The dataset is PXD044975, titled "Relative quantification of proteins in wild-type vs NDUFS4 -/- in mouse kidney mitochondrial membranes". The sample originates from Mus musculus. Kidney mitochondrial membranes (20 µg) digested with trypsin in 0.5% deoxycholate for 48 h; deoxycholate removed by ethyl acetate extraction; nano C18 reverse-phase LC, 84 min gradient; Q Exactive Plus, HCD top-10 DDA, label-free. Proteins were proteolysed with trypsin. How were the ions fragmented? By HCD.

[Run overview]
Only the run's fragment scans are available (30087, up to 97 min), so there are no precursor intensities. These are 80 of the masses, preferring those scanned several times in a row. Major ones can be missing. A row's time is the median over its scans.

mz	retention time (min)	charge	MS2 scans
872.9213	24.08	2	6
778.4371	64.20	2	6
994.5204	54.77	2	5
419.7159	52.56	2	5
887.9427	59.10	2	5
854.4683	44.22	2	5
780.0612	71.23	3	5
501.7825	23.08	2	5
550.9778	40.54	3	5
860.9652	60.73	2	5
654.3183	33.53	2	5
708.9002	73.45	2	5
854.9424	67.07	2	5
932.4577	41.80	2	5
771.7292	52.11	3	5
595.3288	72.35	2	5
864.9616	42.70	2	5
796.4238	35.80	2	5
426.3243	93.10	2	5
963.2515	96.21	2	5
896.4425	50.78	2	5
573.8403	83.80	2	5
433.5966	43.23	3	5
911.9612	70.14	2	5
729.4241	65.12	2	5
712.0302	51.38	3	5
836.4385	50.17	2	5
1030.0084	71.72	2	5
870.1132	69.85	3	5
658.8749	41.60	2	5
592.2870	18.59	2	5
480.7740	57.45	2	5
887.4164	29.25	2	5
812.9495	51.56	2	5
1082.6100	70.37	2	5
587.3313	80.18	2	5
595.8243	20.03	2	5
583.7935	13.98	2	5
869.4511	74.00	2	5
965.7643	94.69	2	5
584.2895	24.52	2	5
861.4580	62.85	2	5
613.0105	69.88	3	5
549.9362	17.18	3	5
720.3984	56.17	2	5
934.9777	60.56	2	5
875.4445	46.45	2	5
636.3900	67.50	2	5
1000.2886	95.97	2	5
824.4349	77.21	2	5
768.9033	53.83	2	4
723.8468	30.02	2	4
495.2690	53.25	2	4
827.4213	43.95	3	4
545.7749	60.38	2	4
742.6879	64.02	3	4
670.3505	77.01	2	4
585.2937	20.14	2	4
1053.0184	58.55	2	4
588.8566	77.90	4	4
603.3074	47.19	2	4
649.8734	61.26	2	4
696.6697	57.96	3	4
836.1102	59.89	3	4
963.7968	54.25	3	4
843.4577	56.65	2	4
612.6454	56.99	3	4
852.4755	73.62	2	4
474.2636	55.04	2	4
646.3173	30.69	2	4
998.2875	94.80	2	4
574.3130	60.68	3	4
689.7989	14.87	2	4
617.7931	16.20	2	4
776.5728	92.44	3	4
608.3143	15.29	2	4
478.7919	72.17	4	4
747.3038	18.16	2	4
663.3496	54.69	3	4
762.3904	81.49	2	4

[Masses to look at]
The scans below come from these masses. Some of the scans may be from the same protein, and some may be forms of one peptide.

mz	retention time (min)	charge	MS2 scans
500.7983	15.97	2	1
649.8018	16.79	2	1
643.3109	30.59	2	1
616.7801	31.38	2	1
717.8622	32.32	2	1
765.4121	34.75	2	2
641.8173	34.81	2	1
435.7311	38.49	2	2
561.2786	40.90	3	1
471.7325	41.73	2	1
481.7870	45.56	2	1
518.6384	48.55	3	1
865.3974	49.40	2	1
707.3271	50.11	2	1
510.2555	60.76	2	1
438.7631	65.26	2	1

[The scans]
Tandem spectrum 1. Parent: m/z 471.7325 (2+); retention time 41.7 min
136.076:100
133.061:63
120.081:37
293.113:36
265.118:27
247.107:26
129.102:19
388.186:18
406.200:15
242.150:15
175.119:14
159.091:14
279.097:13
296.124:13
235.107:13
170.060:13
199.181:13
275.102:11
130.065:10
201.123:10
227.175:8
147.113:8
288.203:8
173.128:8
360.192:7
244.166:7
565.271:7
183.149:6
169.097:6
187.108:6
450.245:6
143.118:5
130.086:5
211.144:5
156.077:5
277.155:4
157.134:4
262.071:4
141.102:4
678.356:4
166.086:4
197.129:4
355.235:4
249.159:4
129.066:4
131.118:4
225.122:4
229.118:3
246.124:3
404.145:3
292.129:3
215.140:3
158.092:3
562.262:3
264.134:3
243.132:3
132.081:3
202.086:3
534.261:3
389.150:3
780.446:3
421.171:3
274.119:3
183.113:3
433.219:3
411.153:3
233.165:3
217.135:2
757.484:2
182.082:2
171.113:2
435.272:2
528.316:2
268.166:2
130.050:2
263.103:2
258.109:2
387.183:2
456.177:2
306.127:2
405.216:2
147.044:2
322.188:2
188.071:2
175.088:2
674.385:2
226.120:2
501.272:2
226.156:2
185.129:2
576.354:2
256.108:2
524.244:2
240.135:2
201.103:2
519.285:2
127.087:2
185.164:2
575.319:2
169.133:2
Annotated peaks: 133.061 y1; 136.076 Y immonium; 265.118 a2; 275.102 b2-H2O; 279.097 y2-NH3; 293.113 b2; 296.124 y2; 355.235 internal LLQ; 388.186 b3-H2O; 405.216 internal LQY; 406.200 b3; 501.272 b4-H2O; 519.285 b4
Match: EYLLQYN 90%
Source protein: NADH dehydrogenase [ubiquinone] 1 beta subcomplex subunit 4 (Ndufb4, Q9CQC7)

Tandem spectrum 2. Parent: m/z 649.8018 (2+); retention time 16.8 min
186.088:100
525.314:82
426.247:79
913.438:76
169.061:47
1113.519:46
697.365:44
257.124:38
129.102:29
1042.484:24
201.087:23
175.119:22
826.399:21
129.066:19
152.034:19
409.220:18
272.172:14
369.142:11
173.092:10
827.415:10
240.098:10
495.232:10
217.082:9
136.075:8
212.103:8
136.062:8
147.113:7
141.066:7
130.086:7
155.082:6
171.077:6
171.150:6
Annotated peaks: 155.082 internal PG; 169.061 b2-NH3; 173.092 internal AE-CO; 175.119 y1; 186.088 b2; 201.087 internal AE; 217.082 internal ES; 240.098 b3-NH3; 257.124 b3; 272.172 y2; 369.142 b4-NH3; 409.220 y4-NH3; 426.247 y4; 525.314 y5; 697.365 y7; 826.399 y8; 913.438 y9; 1042.484 y10; 1113.519 y11
Match: GQAESEGDVPGPR 99%
Source protein: Cell growth regulator with EF hand domain protein 1 (Cgref1, Q8R1U2)

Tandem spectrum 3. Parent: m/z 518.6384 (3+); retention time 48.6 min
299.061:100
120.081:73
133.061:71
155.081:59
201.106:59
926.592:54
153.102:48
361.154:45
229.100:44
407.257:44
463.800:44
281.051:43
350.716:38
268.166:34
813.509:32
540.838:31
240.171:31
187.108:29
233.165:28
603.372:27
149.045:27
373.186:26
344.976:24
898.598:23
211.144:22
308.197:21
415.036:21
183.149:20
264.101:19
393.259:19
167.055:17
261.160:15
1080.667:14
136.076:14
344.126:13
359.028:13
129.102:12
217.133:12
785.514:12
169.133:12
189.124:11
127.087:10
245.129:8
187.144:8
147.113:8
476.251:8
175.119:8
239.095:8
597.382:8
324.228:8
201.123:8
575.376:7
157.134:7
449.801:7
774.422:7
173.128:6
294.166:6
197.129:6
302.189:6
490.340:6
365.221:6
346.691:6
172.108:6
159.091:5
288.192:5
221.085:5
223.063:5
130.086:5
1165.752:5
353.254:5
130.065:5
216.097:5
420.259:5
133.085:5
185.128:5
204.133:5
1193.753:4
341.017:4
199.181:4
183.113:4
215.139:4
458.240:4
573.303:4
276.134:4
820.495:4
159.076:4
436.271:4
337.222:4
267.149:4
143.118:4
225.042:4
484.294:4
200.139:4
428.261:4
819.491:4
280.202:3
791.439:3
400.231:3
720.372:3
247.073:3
Annotated peaks: 129.102 y1-H2O; 130.086 y1-NH3; 147.113 y1; 159.076 b2; 187.144 y3++; 407.257 y7++; 540.838 y10++; 597.382 y11++; 813.509 y7; 1080.667 y10; 1193.753 y11
Match: TGSDLGIPKNPTIIK 70% / something else 30%
Source protein: Reticulon-3 (Rtn3, Q9ES97), if the peptide is right

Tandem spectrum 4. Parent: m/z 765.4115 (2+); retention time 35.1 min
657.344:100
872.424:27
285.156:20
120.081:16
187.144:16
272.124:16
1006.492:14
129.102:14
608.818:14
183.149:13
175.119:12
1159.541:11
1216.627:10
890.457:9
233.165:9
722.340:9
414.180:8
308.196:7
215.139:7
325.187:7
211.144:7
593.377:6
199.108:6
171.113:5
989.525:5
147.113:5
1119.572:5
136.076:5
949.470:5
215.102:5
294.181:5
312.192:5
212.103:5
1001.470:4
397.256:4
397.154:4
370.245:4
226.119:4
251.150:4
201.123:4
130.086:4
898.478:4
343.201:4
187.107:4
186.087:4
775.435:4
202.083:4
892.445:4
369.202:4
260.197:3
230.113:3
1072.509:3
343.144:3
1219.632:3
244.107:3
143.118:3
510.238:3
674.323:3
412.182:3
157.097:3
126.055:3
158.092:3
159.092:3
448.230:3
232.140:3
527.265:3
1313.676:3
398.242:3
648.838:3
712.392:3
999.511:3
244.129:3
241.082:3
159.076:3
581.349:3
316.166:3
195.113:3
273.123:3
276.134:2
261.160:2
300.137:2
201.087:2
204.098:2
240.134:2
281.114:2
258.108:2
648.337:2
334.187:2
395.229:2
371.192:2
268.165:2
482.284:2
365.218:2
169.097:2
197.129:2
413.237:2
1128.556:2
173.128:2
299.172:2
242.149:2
Annotated peaks: 158.092 y1-NH3; 171.113 a2; 175.119 y1; 199.108 b2; 294.181 b3-H2O; 312.192 b3; 395.229 b4-H2O; 413.237 b4; 775.435 y7; 890.457 y8; 989.525 y9
Match: TPITQVN(deam)EVTGTLR 80% / something else 20%
Source protein: Large ribosomal subunit protein mL49 (Mrpl49, Q9CQ40), if the peptide is right

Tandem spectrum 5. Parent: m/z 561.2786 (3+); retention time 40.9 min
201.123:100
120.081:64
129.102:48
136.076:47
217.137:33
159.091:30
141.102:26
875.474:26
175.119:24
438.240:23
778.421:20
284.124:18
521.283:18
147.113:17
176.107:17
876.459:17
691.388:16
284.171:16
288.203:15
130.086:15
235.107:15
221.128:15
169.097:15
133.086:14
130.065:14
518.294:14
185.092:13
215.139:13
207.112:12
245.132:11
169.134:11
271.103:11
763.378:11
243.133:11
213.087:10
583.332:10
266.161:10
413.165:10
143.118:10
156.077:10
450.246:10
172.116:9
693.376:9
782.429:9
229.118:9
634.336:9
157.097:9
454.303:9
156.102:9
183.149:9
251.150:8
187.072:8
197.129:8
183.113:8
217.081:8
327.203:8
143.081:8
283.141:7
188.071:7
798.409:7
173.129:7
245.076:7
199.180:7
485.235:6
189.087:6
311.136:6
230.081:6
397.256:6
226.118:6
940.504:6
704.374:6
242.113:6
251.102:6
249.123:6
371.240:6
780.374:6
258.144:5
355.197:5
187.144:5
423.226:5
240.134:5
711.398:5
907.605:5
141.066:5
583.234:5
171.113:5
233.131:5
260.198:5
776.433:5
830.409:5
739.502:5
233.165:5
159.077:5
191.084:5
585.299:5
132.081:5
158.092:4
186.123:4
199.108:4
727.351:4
Annotated peaks: 129.102 y1-H2O; 130.086 y1-NH3; 147.113 y1; 159.091 W immonium; 201.123 a2; 229.118 b2; 266.161 y2-H2O; 284.124 internal PAD; 284.171 y2; 397.256 y3; 413.165 internal PADE; 521.283 y9++; 583.332 y4; 711.398 y5; 727.351 y13++; 782.429 y6; 940.504 y8
Match: DIPADETSAAQWLHK 98%
Source protein: 1-acyl-sn-glycerol-3-phosphate acyltransferase gamma (Agpat3, Q9D517)

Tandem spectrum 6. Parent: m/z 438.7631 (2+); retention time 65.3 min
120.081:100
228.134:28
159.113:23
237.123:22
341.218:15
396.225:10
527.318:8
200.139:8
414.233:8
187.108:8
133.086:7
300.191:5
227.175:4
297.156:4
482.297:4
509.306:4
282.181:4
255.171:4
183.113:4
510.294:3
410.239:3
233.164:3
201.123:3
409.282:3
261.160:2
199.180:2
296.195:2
Annotated peaks: 120.081 F immonium; 159.113 a2; 187.108 b2; 199.180 internal LL-CO; 200.139 internal IN-CO; 227.175 internal LL; 228.134 internal IN; 233.164 internal LF-CO; 237.123 y2; 261.160 internal LF; 282.181 b3-H2O; 300.191 b3; 341.218 internal INL; 396.225 b4-H2O; 414.233 b4; 509.306 b5-H2O; 510.294 b5-NH3; 527.318 b5
Match: SVINLLFA 98%
Source protein: Glutaminase kidney isoform, mitochondrial (Gls, D3Z7P3)

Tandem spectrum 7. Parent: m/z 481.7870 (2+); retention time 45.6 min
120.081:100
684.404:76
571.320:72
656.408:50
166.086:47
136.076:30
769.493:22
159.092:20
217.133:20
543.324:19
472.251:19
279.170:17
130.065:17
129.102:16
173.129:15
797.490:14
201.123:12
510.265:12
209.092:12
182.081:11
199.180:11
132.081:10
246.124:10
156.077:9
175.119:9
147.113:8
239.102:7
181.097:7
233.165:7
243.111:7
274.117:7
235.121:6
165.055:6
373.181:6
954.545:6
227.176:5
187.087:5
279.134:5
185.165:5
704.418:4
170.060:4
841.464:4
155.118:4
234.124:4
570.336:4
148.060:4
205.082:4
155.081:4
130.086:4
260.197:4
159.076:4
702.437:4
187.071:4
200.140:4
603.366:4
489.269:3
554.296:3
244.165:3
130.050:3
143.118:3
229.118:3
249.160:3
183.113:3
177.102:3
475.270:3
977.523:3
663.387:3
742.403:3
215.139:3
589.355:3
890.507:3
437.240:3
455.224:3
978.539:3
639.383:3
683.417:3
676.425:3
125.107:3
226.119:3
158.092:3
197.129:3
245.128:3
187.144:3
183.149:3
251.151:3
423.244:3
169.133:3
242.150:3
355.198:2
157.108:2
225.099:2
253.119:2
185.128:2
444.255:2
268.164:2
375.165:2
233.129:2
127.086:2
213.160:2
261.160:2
Annotated peaks: 120.081 F immonium; 166.086 y1; 261.160 y2-H2O; 279.170 y2; 373.181 b3; 444.255 a4; 455.224 b4-NH3; 472.251 b4; 543.324 a5; 554.296 b5-NH3; 571.320 b5; 656.408 a6; 684.404 b6; 769.493 a7; 797.490 b7
Match: RSEVVILF 95%
Source protein: Ferrochelatase, mitochondrial (Fech, P22315)

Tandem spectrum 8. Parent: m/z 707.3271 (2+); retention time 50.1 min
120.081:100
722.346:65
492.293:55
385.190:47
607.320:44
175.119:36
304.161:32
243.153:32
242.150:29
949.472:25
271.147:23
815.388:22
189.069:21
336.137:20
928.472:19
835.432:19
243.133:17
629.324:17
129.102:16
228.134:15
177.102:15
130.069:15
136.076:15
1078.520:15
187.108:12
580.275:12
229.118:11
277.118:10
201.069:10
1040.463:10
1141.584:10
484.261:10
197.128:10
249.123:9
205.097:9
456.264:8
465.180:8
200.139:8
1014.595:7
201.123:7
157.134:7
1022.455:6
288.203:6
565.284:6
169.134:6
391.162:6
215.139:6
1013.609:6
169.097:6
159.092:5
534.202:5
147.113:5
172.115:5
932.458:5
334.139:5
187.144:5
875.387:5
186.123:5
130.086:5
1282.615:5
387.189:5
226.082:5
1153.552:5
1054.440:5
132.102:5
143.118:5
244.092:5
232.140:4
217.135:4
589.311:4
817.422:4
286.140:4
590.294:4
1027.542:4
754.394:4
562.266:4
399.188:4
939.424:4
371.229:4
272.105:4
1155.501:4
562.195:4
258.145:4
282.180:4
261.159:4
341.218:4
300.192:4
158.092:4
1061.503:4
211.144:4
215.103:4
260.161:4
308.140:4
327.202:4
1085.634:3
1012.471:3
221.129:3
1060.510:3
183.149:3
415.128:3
Annotated peaks: 120.081 F immonium; 158.092 y1-NH3; 175.119 y1; 189.069 b2; 288.203 y2; 308.140 a3; 334.139 internal GFE; 336.137 b3; 391.162 internal FEN; 465.180 b4; 492.293 y4; 562.195 b5-NH3; 590.294 y5-NH3; 607.320 y5; 722.346 y6; 817.422 y7-H2O; 835.432 y7; 949.472 y8; 1060.510 y9-H2O; 1078.520 y9; 1282.615 y11
Match: MGFENIDN(deam)GFLR 99%
Source protein: Peroxisomal acyl-coenzyme A oxidase 2 (Acox2, Q9QXD1)

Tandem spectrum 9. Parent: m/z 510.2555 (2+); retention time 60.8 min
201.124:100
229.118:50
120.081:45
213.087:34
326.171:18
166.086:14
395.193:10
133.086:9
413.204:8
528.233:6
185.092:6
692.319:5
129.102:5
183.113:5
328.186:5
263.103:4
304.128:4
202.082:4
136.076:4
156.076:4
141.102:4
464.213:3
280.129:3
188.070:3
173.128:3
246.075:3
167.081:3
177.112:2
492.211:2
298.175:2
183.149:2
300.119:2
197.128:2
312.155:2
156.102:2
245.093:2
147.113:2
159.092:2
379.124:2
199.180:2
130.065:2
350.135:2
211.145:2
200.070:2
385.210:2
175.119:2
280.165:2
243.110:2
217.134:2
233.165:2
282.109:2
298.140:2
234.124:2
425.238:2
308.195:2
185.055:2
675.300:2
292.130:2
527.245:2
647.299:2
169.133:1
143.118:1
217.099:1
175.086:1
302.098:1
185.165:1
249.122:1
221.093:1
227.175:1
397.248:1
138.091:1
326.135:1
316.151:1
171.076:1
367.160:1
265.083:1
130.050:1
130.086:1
Annotated peaks: 120.081 F immonium; 166.086 y1; 169.133 internal VP-CO; 185.092 internal PD-CO; 197.128 internal VP; 201.124 a2; 202.082 internal SN; 213.087 internal PD; 229.118 b2; 263.103 y2-NH3; 280.129 y2; 298.140 internal DLS-H2O; 312.155 internal VPD; 316.151 internal DLS; 326.171 internal PDL; 328.186 b3; 350.135 y3-NH3; 367.160 y3; 413.204 internal PDLS; 425.238 b4; 527.245 internal PDLSN; 675.300 y6-NH3; 692.319 y6
Match: DLVPDLSNF 98%
Source protein: Succinate dehydrogenase [ubiquinone] iron-sulfur subunit, mitochondrial (Sdhb, Q9CQA3)

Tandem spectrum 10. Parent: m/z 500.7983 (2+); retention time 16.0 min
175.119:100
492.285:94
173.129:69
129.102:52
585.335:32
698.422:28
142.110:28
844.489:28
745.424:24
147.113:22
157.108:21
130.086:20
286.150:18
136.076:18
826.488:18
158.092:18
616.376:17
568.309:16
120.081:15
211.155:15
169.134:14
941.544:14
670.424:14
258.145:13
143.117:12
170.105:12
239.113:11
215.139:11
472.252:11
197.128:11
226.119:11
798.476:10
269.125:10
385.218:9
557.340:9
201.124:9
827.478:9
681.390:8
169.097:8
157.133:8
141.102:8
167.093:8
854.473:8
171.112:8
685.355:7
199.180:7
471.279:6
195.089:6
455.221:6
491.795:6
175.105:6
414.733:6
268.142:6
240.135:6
Annotated peaks: 157.108 y1-H2O; 158.092 y1-NH3; 173.129 internal SL-CO; 175.119 y1; 201.124 internal SL; 286.150 y2-NH3; 385.218 b3; 455.221 b4-NH3; 472.252 b4; 491.795 precursor-H2O++; 492.285 precursor-NH3++; 557.340 a5; 568.309 b5-NH3; 585.335 b5; 616.376 y5; 670.424 a6; 681.390 b6-NH3; 698.422 b6; 745.424 y6; 826.488 b7; 844.489 y7
Match: RVESLIQR 99%
Source protein: Peroxisomal acyl-coenzyme A oxidase 2 (Acox2, Q9QXD1)

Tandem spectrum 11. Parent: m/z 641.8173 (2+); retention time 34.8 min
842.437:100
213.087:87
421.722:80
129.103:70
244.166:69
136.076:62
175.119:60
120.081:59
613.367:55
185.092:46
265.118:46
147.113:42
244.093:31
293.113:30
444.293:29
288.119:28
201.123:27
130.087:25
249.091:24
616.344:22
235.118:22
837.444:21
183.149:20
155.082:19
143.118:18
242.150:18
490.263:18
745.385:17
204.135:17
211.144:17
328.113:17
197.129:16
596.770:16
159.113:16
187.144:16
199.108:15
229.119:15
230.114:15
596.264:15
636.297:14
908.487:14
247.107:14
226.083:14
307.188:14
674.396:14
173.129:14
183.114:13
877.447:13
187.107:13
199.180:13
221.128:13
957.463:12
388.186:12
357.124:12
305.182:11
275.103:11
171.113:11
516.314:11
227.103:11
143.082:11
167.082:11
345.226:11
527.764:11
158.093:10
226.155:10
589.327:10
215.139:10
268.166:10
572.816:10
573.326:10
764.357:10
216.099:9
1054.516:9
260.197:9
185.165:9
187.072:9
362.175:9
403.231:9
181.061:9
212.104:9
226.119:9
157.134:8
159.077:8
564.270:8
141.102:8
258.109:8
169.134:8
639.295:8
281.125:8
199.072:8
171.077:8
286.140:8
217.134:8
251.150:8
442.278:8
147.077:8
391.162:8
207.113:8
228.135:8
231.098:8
Annotated peaks: 129.103 y1-H2O; 130.087 y1-NH3; 136.076 Y immonium; 147.113 y1; 226.155 y2-H2O; 244.166 y2; 265.118 a2; 275.103 b2-H2O; 293.113 b2; 388.186 b3-H2O; 636.297 y5; 764.357 y6; 877.447 y7
Match: EYLLQYNDPK 99%
Source protein: NADH dehydrogenase [ubiquinone] 1 beta subcomplex subunit 4 (Ndufb4, Q9CQC7)

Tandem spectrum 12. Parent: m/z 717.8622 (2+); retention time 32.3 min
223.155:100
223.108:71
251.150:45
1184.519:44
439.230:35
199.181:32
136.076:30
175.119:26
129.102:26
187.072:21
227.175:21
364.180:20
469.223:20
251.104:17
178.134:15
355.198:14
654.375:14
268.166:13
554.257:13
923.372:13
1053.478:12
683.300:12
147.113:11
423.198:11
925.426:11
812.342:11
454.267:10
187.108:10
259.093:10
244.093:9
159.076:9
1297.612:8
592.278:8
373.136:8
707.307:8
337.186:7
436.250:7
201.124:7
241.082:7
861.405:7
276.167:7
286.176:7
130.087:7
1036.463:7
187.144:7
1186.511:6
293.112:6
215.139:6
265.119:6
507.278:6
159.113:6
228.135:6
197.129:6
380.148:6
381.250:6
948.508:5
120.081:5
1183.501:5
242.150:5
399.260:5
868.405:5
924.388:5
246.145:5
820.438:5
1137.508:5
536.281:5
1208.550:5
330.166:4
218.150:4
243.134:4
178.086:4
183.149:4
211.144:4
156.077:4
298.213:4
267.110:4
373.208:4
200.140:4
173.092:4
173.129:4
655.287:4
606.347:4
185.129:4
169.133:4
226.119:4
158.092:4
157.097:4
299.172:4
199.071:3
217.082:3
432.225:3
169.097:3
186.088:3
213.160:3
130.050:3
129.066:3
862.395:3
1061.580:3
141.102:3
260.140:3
Annotated peaks: 129.102 y1-H2O; 130.087 y1-NH3; 147.113 y1; 199.181 a2; 200.140 y2-H2O; 201.124 y2-NH3; 218.150 y2; 227.175 b2; 298.213 b3; 330.166 y3-NH3; 381.250 b4-H2O; 399.260 b4; 592.278 y5; 707.307 y6; 923.372 y8; 1036.463 y9; 1137.508 y10; 1208.550 y11
Match: ILATLSEN(deam)NMEAK 85% / something else 15%
Source protein: Large ribosomal subunit protein mL46 (Mrpl46, Q9EQI8)

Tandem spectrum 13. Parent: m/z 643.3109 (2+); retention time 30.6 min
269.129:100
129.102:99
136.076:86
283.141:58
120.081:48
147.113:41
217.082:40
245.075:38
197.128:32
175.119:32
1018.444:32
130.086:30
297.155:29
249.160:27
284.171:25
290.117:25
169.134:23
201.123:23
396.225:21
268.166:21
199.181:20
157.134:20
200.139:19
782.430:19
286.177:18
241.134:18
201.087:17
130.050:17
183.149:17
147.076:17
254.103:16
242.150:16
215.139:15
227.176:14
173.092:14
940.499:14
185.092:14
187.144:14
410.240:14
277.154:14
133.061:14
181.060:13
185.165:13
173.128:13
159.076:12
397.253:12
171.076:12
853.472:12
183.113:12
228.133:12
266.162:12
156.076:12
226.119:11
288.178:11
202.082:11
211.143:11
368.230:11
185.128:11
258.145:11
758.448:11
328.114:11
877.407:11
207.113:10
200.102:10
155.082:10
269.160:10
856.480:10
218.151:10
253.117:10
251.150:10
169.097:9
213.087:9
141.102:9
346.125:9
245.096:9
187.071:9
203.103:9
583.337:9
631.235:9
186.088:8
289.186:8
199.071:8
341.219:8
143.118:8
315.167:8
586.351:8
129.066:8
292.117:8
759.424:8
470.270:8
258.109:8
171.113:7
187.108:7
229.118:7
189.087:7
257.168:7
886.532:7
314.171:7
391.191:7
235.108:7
Relative to scan 5, this peptide measures about 396.21 Da lighter. The peaks in common include that scan's y1, y2, y3, y4, y6 and y8.
Annotated peaks: 129.102 y1-H2O; 130.086 y1-NH3; 147.113 y1; 217.082 a2; 245.075 b2; 266.162 y2-H2O; 284.171 y2; 328.114 b3-H2O; 346.125 b3; 397.253 y3; 583.337 y4; 782.430 y6; 853.472 y7; 940.499 y8
Match: DETSAAQWLHK 90%
Source protein: 1-acyl-sn-glycerol-3-phosphate acyltransferase gamma (Agpat3, Q9D517)

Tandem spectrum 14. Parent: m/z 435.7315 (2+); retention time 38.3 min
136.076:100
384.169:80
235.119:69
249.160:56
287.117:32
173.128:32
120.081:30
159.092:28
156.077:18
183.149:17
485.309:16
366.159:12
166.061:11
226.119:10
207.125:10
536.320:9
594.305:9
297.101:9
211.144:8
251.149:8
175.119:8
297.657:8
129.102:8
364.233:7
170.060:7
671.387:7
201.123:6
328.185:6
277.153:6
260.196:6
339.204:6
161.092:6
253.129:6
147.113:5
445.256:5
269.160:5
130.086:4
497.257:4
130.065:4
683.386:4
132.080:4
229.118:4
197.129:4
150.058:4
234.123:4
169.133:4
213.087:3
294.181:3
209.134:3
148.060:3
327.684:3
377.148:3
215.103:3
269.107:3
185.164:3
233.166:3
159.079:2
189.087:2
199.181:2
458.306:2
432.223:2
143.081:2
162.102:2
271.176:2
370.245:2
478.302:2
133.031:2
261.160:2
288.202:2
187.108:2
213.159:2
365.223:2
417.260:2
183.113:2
Annotated peaks: 136.076 Y immonium; 150.058 y1; 249.160 a2; 269.107 y2-H2O; 277.153 b2; 287.117 y2; 297.657 y5++; 366.159 y3-H2O; 384.169 y3; 445.256 internal PLPH; 497.257 y4; 594.305 y5
Match: IYPLPHM 95%
Source protein: Succinate dehydrogenase [ubiquinone] iron-sulfur subunit, mitochondrial (Sdhb, Q9CQA3)

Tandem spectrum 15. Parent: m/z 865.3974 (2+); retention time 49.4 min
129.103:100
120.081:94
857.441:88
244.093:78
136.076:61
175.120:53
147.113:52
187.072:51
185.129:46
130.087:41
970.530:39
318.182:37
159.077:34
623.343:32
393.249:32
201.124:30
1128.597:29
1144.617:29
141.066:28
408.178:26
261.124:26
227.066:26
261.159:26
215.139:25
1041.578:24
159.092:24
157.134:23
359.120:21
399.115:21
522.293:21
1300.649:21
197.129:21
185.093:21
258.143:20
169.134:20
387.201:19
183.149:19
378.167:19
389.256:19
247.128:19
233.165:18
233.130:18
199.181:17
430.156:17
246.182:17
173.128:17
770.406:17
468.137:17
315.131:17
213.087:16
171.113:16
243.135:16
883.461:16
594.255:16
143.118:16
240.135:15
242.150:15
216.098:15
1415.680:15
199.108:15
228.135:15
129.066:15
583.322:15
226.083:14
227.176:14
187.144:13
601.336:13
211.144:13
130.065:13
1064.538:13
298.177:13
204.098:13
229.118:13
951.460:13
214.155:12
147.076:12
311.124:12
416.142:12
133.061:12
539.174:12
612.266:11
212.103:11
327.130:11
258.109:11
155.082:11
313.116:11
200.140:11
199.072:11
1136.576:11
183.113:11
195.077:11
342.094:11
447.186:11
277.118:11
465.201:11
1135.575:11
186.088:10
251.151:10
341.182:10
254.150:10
Annotated peaks: 120.081 F immonium; 129.103 y1-H2O; 130.087 y1-NH3; 147.113 y1; 159.077 a2; 187.072 b2; 246.182 y2; 315.131 b3; 359.120 internal DQD; 378.167 internal FTE; 393.249 y3; 416.142 internal DQDG; 430.156 b4; 465.201 internal SFTE; 522.293 y4; 623.343 y5; 770.406 y6; 857.441 y7; 970.530 y8; 1041.578 y9; 1128.597 y10; 1300.649 y12; 1415.680 y13
Match: ADQDGDSAISFTEFVK 99%
Source protein: Calcineurin B homologous protein 1 (Chp1, P61022)

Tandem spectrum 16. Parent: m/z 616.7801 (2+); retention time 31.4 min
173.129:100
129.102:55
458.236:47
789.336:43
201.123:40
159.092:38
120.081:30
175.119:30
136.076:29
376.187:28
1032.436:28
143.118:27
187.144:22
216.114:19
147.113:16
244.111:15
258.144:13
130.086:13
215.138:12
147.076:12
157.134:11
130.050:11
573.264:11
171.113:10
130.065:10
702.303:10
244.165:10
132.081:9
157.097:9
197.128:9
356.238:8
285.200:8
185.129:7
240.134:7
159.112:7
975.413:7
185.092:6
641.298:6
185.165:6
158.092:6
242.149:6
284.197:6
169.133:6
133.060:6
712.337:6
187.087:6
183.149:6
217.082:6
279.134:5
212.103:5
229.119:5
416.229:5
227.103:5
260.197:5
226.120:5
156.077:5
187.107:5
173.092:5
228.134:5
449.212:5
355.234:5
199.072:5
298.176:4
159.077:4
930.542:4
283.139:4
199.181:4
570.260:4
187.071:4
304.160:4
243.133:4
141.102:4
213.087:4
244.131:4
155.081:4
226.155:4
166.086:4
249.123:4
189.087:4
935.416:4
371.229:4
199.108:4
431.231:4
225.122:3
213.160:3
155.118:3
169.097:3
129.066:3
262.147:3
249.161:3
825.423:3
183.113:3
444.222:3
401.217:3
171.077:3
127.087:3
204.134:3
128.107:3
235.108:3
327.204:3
Annotated peaks: 158.092 y1-NH3; 159.092 W immonium; 173.129 a2; 175.119 y1; 183.113 b2-H2O; 201.123 b2; 240.134 b3-H2O; 258.144 b3; 304.160 y2; 401.217 y3; 416.229 a4; 444.222 b4; 458.236 y4; 573.264 y5; 702.303 y6; 789.336 y7; 975.413 y8; 1032.436 y9
Match: SLGWSEDGPER 99%
Source protein: Peroxisomal acyl-coenzyme A oxidase 2 (Acox2, Q9QXD1)

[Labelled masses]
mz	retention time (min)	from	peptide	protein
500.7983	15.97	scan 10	RVESLIQR	Acox2
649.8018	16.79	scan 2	GQAESEGDVPGPR	Cgref1
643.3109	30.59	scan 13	DETSAAQWLHK	Agpat3
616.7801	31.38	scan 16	SLGWSEDGPER	Acox2
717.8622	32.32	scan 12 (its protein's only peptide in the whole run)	ILATLSEN(deam)NMEAK	Mrpl46 (rests on one peptide)
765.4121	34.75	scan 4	TPITQVN(deam)EVTGTLR (uncertain)	Mrpl49, if the peptide is right
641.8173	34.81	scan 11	EYLLQYNDPK	Ndufb4
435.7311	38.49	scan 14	IYPLPHM	Sdhb
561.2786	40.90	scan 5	DIPADETSAAQWLHK	Agpat3
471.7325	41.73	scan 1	EYLLQYN	Ndufb4
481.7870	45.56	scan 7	RSEVVILF	Fech
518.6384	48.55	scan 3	TGSDLGIPKNPTIIK (uncertain)	Rtn3, if the peptide is right
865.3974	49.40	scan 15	ADQDGDSAISFTEFVK	Chp1
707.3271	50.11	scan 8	MGFENIDN(deam)GFLR	Acox2
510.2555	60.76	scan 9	DLVPDLSNF	Sdhb
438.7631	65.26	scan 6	SVINLLFA	Gls

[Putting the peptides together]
- Scans 1 and 11: 2 peptides of NADH dehydrogenase [ubiquinone] 1 beta subcomplex subunit 4 (Ndufb4, Q9CQC7). These scans cover residues 46-55 of its 129 residues.
- Scans 5 and 13: 2 peptides of 1-acyl-sn-glycerol-3-phosphate acyltransferase gamma (Agpat3, Q9D517). These scans cover residues 262-276 of its 376 residues.
- Scans 8, 10 and 16: 3 peptides of Peroxisomal acyl-coenzyme A oxidase 2 (Acox2, Q9QXD1). These scans cover residues 52-59, 93-103 and 245-256 of its 681 residues.
- Scans 9 and 14: 2 peptides of Succinate dehydrogenase [ubiquinone] iron-sulfur subunit, mitochondrial (Sdhb, Q9CQA3). These scans cover residues 129-135 and 140-148 of its 282 residues.